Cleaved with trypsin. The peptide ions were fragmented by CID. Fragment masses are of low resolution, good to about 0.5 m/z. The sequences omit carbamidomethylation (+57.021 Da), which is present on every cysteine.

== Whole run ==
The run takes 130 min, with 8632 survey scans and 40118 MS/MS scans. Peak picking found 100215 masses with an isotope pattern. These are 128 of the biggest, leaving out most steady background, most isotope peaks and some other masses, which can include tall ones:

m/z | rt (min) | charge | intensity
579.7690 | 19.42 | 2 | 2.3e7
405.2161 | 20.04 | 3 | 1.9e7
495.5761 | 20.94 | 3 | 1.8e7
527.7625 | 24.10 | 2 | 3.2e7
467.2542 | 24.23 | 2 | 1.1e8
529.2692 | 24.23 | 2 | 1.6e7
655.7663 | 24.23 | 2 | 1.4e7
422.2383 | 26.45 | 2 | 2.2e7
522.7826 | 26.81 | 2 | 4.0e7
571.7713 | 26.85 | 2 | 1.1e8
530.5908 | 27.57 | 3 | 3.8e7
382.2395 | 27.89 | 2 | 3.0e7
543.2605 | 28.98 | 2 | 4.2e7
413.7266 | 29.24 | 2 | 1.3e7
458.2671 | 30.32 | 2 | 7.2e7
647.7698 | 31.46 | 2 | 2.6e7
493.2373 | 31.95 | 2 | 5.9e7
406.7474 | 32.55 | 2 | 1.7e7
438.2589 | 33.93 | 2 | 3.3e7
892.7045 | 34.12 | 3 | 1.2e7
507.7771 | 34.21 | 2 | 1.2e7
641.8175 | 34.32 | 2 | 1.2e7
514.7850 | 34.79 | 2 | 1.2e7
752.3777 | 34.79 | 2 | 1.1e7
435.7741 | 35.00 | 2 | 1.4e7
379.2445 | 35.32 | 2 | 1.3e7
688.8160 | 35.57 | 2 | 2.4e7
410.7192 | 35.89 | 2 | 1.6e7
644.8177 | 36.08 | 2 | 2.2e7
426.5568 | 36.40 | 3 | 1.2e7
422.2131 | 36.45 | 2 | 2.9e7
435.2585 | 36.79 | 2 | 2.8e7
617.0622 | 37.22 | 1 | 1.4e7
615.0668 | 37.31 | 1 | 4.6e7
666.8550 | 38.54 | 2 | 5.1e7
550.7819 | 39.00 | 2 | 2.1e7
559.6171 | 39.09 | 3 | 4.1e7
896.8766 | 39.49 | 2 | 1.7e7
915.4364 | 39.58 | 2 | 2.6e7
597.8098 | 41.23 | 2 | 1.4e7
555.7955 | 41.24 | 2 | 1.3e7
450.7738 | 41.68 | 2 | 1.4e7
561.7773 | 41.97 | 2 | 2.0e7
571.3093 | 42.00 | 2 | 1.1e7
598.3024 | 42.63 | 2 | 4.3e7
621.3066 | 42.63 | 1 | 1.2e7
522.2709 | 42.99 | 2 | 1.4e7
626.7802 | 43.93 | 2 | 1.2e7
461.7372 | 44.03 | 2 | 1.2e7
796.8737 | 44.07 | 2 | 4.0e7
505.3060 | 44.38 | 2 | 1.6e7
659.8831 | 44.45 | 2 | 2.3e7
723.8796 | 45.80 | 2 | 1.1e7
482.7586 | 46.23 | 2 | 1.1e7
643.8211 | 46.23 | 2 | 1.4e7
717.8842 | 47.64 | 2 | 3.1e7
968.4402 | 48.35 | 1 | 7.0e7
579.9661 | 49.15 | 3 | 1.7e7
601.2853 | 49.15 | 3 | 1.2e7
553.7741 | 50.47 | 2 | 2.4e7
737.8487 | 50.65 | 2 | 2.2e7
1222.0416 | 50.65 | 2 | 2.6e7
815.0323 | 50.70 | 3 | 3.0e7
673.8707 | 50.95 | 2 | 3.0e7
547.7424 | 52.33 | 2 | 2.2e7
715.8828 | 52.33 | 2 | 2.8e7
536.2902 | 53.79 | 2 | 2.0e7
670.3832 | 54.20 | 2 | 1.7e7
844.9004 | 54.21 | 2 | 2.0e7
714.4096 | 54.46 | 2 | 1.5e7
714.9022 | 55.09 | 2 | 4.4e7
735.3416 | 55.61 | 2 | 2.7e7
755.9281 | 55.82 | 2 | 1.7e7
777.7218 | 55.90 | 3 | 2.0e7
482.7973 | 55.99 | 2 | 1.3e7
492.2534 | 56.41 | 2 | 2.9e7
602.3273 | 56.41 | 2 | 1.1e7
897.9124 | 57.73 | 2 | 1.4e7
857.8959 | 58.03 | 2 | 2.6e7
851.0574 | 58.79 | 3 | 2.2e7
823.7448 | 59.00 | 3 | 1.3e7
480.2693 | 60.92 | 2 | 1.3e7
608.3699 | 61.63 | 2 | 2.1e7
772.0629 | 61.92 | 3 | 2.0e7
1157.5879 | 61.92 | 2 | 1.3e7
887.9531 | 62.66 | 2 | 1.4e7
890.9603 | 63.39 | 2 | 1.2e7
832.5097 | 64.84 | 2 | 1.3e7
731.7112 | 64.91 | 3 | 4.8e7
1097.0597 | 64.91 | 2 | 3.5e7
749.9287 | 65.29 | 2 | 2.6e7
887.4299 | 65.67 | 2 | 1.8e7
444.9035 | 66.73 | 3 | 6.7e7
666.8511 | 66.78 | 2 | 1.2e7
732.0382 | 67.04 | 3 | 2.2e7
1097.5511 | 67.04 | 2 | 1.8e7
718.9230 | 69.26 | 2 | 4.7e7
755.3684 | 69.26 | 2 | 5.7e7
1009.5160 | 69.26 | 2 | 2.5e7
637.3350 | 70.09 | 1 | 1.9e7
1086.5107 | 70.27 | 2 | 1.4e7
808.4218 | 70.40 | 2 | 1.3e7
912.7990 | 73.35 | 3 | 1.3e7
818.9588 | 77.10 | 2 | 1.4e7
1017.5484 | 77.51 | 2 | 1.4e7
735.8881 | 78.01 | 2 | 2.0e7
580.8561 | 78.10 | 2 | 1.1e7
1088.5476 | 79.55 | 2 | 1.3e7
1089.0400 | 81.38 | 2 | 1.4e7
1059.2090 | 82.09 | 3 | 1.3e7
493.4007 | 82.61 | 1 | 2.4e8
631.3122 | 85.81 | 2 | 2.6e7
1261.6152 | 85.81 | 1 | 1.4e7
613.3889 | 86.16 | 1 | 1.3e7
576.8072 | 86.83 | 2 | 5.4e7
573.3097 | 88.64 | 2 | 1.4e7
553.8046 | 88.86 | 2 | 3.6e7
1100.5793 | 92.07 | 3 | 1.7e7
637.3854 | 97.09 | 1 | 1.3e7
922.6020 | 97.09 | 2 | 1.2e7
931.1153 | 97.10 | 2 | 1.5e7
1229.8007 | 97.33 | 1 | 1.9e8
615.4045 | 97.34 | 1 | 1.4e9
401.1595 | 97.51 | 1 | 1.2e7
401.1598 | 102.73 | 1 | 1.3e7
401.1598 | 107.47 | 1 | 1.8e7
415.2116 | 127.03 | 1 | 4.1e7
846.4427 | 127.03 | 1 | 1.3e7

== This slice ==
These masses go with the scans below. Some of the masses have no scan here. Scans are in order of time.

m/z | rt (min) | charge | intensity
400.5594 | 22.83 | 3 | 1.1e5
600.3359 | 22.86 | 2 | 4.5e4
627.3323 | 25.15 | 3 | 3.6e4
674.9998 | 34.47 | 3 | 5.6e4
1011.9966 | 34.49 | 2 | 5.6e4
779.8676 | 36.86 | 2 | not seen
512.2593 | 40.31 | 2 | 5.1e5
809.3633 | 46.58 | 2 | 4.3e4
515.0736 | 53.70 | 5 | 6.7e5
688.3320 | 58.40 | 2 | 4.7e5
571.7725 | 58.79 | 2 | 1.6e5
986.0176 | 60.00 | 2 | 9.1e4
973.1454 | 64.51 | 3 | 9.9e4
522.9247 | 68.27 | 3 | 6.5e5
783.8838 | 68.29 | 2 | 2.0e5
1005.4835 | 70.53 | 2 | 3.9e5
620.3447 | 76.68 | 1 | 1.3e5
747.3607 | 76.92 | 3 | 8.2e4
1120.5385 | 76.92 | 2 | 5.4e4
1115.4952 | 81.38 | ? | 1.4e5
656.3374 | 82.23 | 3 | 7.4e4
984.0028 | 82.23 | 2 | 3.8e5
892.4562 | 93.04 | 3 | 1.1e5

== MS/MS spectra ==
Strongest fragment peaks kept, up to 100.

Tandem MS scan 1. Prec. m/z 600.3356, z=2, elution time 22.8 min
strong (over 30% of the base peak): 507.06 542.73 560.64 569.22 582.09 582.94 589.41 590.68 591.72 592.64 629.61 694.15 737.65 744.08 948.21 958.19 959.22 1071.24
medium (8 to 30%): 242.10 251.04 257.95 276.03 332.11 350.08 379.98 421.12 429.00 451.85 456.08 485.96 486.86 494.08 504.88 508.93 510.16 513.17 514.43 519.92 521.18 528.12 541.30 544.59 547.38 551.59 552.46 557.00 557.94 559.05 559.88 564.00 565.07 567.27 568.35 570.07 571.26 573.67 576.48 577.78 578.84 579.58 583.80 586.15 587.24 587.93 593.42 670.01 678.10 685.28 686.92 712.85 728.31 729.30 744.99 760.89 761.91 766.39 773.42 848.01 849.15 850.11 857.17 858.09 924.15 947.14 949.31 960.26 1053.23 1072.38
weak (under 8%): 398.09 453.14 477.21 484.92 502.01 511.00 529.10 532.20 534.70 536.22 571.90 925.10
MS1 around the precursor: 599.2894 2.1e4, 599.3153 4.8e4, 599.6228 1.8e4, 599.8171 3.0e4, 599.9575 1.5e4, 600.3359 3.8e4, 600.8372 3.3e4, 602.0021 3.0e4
Annotation:
y2-H2O	257.95
y2	276.03
b8++	398.09
y8++	429.00
b4	456.08
y4-NH3	484.92
y4	502.01
b5	513.17
y10++	536.22
y5	559.05
y5 isotope	559.88
y6-NH3	670.01
y7	744.08
y7 isotope	744.99
y8	857.17
y8 isotope	858.09
y9	958.19
y9 isotope	959.22
b10	1053.23
y10	1071.24
y10 isotope	1072.38
Leading candidate: KITIGQGPEEK (fairly confident)

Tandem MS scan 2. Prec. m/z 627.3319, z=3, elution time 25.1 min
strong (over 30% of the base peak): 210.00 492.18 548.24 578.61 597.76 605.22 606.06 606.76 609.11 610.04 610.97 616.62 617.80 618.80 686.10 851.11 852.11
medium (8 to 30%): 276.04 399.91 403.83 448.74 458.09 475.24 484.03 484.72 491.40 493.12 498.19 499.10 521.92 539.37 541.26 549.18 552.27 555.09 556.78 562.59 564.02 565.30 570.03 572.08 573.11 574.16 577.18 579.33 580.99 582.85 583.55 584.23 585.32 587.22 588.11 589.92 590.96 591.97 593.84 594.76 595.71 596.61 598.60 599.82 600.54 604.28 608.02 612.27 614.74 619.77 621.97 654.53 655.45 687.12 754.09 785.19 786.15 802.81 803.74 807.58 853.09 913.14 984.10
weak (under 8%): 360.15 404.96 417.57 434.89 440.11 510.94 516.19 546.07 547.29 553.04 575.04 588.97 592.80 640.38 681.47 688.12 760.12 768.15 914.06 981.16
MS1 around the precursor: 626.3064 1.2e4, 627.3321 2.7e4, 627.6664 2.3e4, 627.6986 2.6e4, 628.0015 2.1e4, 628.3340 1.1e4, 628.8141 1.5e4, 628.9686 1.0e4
Annotation:
b2	276.04
y5	475.24
b9++	548.24
y12++	556.78
y17+++	578.61
b10++	597.76
y8	686.10
y8 isotope	687.12
Leading candidate: M[Oxidation]KELIHQAQVGGPSAAAR (confident)

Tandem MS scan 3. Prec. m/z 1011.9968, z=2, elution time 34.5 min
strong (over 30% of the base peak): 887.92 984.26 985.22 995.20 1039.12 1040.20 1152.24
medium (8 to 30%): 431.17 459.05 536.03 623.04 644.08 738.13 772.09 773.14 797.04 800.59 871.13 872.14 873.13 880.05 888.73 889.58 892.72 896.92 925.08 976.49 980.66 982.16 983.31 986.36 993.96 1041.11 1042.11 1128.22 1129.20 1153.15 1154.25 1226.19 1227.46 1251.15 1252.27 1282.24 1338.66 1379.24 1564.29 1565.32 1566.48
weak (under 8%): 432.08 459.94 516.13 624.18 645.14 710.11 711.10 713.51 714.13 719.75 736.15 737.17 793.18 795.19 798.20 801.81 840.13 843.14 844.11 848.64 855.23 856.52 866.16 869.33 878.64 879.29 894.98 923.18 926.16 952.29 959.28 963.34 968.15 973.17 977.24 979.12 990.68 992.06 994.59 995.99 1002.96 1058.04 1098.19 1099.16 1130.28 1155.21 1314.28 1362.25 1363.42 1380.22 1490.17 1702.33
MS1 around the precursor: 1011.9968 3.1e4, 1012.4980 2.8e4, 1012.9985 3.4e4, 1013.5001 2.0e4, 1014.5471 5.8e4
Annotation:
b4	459.05
b4 isotope	459.94
y5	536.03
y6	623.04
y6 isotope	624.18
b6	644.08
b6 isotope	645.14
y7	710.11
b7	772.09
b7 isotope	773.14
y8	797.04
y8 isotope	798.20
a8	843.14
b8	871.13
b8 isotope	872.14
y19++	887.92
y10	925.08
y10 isotope	926.16
y11	982.16
y11 isotope	983.31
b9	984.26
y12	1039.12
y12 isotope	1040.20
b11	1098.19
y13	1152.24
y13 isotope	1153.15
b13	1226.19
y15	1379.24
y15 isotope	1380.22
Leading candidate: [Gln->pyro-Glu]-QHPIGQQVLGGGASSSSQSSK (confident)

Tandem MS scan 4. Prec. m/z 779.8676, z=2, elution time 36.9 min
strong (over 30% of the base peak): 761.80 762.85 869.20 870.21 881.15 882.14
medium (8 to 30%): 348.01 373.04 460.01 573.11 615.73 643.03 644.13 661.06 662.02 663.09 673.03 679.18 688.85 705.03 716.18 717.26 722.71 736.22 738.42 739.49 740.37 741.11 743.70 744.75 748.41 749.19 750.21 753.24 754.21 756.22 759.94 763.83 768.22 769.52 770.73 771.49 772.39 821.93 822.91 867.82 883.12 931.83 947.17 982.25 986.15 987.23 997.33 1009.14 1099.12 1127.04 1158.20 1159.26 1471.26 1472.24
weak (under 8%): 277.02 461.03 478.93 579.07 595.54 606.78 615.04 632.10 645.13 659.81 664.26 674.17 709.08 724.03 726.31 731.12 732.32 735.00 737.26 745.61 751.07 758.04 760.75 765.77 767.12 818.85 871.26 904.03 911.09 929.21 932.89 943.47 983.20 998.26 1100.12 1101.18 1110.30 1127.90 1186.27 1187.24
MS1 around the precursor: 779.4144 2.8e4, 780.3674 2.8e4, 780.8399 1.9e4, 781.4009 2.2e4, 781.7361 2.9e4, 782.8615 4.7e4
Annotation:
y3	373.04
y4	460.01
y4 isotope	461.03
b6 or y5	573.11
b8-H2O	709.08
y7	731.12
parent-H2O++	770.73
y9	929.21
b11 or y10	986.15
b13	1186.27
b13 isotope	1187.24
Leading candidate: DVDAGDGPTSALSPEK (fairly confident)

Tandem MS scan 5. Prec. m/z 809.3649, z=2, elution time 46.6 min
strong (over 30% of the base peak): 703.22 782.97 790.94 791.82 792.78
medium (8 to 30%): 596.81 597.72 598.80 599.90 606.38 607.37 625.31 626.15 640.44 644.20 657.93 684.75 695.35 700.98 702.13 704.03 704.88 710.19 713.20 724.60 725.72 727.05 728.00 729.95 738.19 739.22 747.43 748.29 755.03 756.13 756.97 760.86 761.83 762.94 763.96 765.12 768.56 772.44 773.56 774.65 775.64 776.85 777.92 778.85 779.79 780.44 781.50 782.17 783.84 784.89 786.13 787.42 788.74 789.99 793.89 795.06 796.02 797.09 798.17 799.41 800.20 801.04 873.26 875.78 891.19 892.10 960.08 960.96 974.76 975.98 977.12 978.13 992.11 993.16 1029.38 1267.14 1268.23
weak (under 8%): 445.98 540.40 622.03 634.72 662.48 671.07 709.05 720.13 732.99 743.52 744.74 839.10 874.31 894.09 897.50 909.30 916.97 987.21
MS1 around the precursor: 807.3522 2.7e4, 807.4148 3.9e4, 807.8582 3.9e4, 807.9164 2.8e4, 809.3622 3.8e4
Annotation:
y6	626.15
Leading candidate: SHFVEAGYTFQTGSS (confident)

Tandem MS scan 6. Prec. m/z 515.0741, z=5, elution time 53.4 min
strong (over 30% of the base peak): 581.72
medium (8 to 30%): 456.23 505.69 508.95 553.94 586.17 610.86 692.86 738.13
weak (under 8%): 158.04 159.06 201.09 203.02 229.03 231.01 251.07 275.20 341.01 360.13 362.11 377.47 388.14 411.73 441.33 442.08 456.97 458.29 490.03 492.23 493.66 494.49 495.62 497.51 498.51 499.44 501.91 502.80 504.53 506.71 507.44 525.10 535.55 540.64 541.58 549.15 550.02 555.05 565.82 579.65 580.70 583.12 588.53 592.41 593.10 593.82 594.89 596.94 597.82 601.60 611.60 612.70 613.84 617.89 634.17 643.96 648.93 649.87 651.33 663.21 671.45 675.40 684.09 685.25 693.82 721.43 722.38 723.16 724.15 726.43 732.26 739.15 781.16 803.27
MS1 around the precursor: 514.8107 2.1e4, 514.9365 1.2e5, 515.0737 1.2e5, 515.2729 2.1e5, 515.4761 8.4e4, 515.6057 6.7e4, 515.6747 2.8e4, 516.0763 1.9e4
Annotation:
b15-H2O+++	581.72
y11++	610.86
Leading candidate: M[Oxidation]GYCIHQ[Deamidated]ISDKLISPSLLPKPR picked at isotope +1 (tentative); alternatively M[Oxidation]GYCIHQISDKLISPSLLPKPR picked at isotope +2 (doubtful)
The extra dalton could be deamidation or an isotope peak.

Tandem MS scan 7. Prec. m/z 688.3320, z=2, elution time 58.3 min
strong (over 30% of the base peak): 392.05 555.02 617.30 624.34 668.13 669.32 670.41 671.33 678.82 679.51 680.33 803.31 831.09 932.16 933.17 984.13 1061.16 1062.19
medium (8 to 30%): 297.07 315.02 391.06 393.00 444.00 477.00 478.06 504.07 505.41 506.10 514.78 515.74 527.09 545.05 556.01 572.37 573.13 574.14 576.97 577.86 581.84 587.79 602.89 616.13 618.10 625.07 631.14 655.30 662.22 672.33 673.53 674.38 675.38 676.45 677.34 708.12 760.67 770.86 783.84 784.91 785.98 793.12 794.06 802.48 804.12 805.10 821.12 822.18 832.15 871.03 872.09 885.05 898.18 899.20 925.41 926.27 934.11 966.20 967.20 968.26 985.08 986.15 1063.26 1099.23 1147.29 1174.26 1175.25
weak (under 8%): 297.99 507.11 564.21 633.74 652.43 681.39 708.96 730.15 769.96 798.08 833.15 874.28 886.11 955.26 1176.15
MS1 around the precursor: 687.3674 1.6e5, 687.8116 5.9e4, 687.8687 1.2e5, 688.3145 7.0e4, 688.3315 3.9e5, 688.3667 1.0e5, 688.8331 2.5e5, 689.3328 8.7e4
Annotation:
b3-H2O	297.07
b3	315.02
y3	392.05
y3 isotope	393.00
b4	444.00
b5-H2O	527.09
b5	545.05
y4	555.02
y4 isotope	556.01
y9++	587.79
y10++	631.14
y5	668.13
parent-H2O++	679.51
b6	708.12
b6 isotope	708.96
b7	821.12
b7 isotope	822.18
y6	831.09
y6 isotope	832.15
y7	932.16
b8-H2O	966.20
b8-NH3	967.20
b8-NH3 isotope	968.26
b8	984.13
b8 isotope	985.08
y8	1061.16
y8 isotope	1062.19
y9	1174.26
Leading candidate: NSLETYIYNMK (confident)

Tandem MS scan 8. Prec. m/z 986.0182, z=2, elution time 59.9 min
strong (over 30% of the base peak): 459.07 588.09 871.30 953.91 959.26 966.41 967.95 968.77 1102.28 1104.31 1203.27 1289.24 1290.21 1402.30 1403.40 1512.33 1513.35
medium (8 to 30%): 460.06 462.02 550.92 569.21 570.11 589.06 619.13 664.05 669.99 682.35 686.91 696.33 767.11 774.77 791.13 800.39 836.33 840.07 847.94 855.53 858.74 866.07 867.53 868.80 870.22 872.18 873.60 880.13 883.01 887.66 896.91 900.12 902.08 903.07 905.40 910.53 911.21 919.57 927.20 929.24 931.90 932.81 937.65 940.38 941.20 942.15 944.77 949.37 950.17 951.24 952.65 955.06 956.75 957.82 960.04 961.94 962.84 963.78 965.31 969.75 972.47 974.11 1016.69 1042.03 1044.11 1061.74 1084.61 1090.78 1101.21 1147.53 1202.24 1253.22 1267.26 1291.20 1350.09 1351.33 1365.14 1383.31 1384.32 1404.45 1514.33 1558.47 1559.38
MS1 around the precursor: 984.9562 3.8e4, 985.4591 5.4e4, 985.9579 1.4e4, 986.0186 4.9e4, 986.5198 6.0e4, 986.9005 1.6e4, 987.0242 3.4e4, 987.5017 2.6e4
Annotation:
y4	459.07
y4 isotope	460.06
b6-H2O or y10++	550.92
b6	569.21
y5	588.09
y5 isotope	589.06
b7-H2O	664.05
y6-NH3	669.99
y6	686.91
y16++	836.33
b9	870.22
y8-H2O	911.21
b10	927.20
y8	929.24
y9	1044.11
y10	1101.21
y11	1202.24
y12	1289.24
y12 isotope	1290.21
b14	1383.31
b14 isotope	1384.32
y13	1402.30
y13 isotope	1403.40
b15	1512.33
b15 isotope	1513.35
y15	1558.47
y15 isotope	1559.38
Leading candidate: TPTIGVLSTGDELVEPNTK (confident)

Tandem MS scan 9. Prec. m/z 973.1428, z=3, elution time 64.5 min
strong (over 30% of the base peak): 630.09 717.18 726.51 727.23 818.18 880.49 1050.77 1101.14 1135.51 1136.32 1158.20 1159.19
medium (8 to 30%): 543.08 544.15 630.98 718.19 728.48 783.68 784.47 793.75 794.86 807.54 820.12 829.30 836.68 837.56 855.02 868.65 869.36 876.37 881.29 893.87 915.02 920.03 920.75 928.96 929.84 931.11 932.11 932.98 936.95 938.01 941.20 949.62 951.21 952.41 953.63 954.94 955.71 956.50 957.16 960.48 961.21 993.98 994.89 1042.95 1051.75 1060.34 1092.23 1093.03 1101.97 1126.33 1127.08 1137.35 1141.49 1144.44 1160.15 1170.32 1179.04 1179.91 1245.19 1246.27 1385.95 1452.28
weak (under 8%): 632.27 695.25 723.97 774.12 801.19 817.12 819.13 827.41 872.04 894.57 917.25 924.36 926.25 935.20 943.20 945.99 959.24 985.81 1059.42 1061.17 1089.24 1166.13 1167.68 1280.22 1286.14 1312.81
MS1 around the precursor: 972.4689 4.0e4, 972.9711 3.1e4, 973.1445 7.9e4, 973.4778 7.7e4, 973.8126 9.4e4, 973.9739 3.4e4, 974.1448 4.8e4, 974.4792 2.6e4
Annotation: -
Leading candidate: no confident match

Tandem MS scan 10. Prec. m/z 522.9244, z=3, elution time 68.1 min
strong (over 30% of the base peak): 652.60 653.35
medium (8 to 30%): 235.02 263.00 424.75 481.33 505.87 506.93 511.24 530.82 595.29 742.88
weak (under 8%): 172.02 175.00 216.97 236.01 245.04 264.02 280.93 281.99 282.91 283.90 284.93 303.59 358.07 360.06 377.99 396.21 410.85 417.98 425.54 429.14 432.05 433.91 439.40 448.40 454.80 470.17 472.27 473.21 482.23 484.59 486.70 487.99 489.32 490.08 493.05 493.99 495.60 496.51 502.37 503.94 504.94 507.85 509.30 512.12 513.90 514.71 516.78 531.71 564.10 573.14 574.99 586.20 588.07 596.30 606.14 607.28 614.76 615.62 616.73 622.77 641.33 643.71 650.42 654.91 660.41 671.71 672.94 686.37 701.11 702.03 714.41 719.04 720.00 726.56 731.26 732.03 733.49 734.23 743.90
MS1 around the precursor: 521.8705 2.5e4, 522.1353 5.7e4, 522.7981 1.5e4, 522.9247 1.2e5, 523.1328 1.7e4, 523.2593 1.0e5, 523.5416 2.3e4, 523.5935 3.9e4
Annotation:
a2	235.02
b2	263.00
b3	377.99
y7++ or b7-H2O++	424.75
y8++	481.33
b4	506.93
b4 isotope	507.85
y9++	530.82
y10++	595.29
b5	606.14
b5 isotope	607.28
y11++	652.60
Leading candidate: DFDEVLFQHFAAK (confident)

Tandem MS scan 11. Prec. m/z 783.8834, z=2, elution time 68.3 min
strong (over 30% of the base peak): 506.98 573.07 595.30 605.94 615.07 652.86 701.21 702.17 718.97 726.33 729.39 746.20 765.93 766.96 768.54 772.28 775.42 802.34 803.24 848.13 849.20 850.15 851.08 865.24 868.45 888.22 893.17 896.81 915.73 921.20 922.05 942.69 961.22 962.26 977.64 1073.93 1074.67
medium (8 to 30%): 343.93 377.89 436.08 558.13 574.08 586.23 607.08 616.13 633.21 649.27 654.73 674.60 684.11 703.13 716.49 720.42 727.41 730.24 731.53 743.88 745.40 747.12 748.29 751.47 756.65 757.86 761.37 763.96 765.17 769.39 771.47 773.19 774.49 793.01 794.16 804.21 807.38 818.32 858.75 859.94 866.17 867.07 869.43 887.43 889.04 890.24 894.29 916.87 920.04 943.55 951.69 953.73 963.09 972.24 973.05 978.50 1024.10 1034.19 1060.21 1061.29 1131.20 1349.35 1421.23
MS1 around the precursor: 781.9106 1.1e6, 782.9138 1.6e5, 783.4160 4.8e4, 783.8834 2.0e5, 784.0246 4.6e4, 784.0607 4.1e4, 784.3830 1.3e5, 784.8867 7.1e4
Same neutral mass as scan 10, in a different charge state and at about the same time. The peaks in common include that scan's b3, b4, b5, y10++ and y11++.
Annotation:
b3	377.89
y4	436.08
b4	506.98
y5	573.07
y5 isotope	574.08
y10++	595.30
b5	605.94
b5 isotope	607.08
y11++	652.86
y6-NH3	684.11
y6	701.21
b6	718.97
y12++	726.33
parent-H2O++	774.49
y7	848.13
y7 isotope	849.20
y8	961.22
y8 isotope	962.26
y9	1060.21
b9	1131.20
b11	1349.35
Leading candidate: DFDEVLFQHFAAK (confident)

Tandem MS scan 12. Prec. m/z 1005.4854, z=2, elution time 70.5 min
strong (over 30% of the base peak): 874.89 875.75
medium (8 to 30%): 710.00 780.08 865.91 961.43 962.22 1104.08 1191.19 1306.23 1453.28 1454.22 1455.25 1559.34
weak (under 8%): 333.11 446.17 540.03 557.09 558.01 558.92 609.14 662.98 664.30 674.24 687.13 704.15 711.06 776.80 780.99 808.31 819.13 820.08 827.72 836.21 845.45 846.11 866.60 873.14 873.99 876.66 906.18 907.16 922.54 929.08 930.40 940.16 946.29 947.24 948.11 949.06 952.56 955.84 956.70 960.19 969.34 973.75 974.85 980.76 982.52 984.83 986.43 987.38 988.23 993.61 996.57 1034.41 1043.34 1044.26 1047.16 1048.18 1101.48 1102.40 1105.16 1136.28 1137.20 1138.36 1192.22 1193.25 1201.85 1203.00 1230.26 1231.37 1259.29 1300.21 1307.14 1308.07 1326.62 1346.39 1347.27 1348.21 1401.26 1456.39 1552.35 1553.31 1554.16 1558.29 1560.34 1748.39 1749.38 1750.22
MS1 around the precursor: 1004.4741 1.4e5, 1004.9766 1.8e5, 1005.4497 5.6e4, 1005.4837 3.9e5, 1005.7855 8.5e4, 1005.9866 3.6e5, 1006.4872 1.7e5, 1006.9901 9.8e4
Annotation:
b5-NH3	540.03
b5	557.09
y5	609.14
b6-NH3	687.13
b6	704.15
y6	710.00
y6 isotope	711.06
b7	819.13
y7	873.14
y7 isotope	873.99
y16++	874.89
b8	906.18
y17++	948.11
y8	960.19
y9	1047.16
y9 isotope	1048.18
y10	1104.08
y10 isotope	1105.16
b11	1137.20
b11 isotope	1138.36
y11	1191.19
y11 isotope	1192.22
b12	1300.21
y12	1306.23
y12 isotope	1307.14
b13	1401.26
y13	1453.28
y13 isotope	1454.22
y14	1552.35
y14 isotope	1553.31
Leading candidate: NFPVVFDSGSSYTYLASR (confident)

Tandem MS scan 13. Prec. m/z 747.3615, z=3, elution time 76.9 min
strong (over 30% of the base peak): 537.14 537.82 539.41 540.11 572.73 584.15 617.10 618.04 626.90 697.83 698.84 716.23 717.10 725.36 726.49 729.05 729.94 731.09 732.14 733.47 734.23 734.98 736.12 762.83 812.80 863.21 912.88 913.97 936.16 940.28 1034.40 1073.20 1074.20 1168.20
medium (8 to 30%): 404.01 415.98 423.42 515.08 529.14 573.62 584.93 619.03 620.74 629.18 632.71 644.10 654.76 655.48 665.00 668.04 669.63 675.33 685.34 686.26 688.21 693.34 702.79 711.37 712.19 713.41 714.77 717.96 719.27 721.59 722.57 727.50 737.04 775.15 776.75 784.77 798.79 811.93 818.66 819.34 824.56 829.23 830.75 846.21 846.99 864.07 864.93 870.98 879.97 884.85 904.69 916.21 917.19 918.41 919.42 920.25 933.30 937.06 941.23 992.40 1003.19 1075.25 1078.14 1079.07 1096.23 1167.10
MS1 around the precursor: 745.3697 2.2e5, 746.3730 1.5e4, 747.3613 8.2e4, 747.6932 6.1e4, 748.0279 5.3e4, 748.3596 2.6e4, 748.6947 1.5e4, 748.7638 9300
Annotation:
y3	404.01
b4	415.98
b5	515.08
y10++	572.73
b11++	584.15
y5	617.10
y5 isotope	618.04
b12++	632.71
b6	644.10
y12++	697.83
y6	716.23
y6 isotope	717.10
y13++	733.47
b14++	762.83
b7	775.15
y14++	798.79
b15++	812.80
b8	846.21
y7 or y15++	863.21
y16++	912.88
b9-NH3	916.21
b9	933.30
y9	1073.20
b10	1096.23
Leading candidate: NSDVVEMASYAPLFVNVNDR (confident)

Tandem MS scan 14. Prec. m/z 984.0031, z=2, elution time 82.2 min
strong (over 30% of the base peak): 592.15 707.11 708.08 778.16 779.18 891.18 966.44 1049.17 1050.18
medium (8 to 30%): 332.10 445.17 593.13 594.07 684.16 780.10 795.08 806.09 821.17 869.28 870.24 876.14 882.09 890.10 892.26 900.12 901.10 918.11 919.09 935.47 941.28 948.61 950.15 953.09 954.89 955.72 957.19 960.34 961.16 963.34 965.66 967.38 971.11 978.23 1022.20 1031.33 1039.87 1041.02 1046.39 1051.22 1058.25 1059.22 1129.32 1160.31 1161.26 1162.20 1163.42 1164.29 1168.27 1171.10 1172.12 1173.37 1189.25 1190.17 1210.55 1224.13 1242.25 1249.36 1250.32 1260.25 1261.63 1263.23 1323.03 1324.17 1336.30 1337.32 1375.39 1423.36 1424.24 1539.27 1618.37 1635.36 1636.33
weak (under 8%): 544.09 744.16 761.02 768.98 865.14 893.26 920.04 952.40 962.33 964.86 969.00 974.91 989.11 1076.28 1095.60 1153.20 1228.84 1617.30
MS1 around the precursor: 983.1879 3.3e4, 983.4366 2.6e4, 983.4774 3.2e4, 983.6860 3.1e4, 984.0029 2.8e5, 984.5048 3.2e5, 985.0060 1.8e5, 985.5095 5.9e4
Annotation:
y3	332.10
y4	445.17
b5	544.09
y5	592.15
y5 isotope	593.13
y6	707.11
y6 isotope	708.08
y7	778.16
y7 isotope	779.18
y8	891.18
y8 isotope	892.26
b9-H2O	900.12
b9-H2O isotope	901.10
b9	918.11
b9 isotope	919.09
b10-H2O	971.11
parent-H2O++	974.91
y9	978.23
b10	989.11
y10	1049.17
y10 isotope	1050.18
b11-H2O	1058.25
b11	1076.28
y11	1162.20
b12	1189.25
b12 isotope	1190.17
b13-H2O	1242.25
y12	1249.36
b13	1260.25
y13	1336.30
y13 isotope	1337.32
b14	1375.39
y14	1423.36
y14 isotope	1424.24
b16	1635.36
b16 isotope	1636.33
Leading candidate: LDVTDSSSIASLADFINAK (confident)

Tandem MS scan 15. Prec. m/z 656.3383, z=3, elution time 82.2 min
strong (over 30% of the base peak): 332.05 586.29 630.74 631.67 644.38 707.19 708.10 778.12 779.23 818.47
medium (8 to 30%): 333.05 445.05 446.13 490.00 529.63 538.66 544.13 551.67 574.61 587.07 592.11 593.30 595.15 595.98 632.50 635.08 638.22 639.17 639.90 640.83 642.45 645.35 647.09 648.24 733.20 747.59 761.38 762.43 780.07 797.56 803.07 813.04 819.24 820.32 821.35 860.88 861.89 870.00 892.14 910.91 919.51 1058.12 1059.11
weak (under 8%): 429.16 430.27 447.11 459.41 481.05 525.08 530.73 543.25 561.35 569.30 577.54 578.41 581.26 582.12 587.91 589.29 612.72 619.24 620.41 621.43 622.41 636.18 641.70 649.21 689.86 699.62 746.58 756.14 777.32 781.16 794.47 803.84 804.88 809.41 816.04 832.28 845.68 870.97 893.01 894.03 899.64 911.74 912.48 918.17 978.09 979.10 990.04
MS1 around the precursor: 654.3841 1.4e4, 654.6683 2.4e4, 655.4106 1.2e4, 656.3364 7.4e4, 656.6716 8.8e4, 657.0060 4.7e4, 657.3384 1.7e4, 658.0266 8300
The same neutral mass as scan 14, in a different charge state and at about the same time. Recurring here: that scan's b5, y3, y4, y5, y6 and y7.
Annotation:
y3	332.05
b4	429.16
y4	445.05
y9++	490.00
b11++	538.66
b5	544.13
b12-H2O++	586.29
y5	592.11
b12++	595.15
b13++	630.74
y6	707.19
y7	778.12
y7 isotope	779.23
b16++	818.47
y17++	870.00
b18++	910.91
Leading candidate: LDVTDSSSIASLADFINAK (confident)

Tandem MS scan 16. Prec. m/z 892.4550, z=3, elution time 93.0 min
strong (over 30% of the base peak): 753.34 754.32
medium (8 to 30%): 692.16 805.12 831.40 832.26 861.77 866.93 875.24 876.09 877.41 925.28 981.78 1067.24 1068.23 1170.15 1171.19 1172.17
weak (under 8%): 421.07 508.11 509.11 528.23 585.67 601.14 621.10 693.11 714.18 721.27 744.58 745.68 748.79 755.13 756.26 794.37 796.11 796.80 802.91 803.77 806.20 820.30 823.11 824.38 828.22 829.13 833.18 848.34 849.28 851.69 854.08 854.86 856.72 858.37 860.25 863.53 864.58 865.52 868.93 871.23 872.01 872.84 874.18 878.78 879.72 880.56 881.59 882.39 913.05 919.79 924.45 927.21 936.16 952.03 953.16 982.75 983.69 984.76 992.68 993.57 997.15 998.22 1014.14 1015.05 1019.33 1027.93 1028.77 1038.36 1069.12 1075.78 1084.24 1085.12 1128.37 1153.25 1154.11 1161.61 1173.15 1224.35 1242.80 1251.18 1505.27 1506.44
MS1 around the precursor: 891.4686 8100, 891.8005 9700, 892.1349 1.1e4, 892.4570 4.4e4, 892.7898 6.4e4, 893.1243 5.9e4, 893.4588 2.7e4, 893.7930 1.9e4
Annotation:
y3	421.07
b5	601.14
y5	621.10
y6	692.16
b6	714.18
y13++	753.34
y7	805.12
y7 isotope	806.20
b7	828.22
b7 isotope	829.13
y15++	831.40
y17++	981.78
b8	1014.14
b8 isotope	1015.05
y9	1067.24
b10	1170.15
Leading candidate: DKEDILNWGVPNNIDM[Oxidation]IALSFVR (confident)

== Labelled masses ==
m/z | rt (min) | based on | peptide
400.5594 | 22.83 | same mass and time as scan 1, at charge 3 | KITIGQGPEEK
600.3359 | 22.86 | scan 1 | KITIGQGPEEK
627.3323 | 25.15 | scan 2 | M[Oxidation]KELIHQAQVGGPSAAAR
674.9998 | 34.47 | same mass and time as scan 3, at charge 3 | [Gln->pyro-Glu]-QHPIGQQVLGGGASSSSQSSK
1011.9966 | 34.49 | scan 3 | [Gln->pyro-Glu]-QHPIGQQVLGGGASSSSQSSK
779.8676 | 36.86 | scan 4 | DVDAGDGPTSALSPEK
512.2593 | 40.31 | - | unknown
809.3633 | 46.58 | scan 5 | SHFVEAGYTFQTGSS
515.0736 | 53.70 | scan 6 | M[Oxidation]GYCIHQ[Deamidated]ISDKLISPSLLPKPR picked at isotope +1 (only a guess)
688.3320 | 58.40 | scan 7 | NSLETYIYNMK
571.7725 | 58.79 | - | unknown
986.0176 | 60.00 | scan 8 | TPTIGVLSTGDELVEPNTK
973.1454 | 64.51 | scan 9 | unknown
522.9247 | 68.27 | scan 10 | DFDEVLFQHFAAK
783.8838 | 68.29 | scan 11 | DFDEVLFQHFAAK
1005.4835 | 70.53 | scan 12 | NFPVVFDSGSSYTYLASR
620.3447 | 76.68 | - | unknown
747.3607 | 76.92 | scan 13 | NSDVVEMASYAPLFVNVNDR
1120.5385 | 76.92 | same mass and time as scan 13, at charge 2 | NSDVVEMASYAPLFVNVNDR
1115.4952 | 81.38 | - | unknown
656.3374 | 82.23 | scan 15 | LDVTDSSSIASLADFINAK
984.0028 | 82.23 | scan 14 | LDVTDSSSIASLADFINAK
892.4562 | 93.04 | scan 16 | DKEDILNWGVPNNIDM[Oxidation]IALSFVR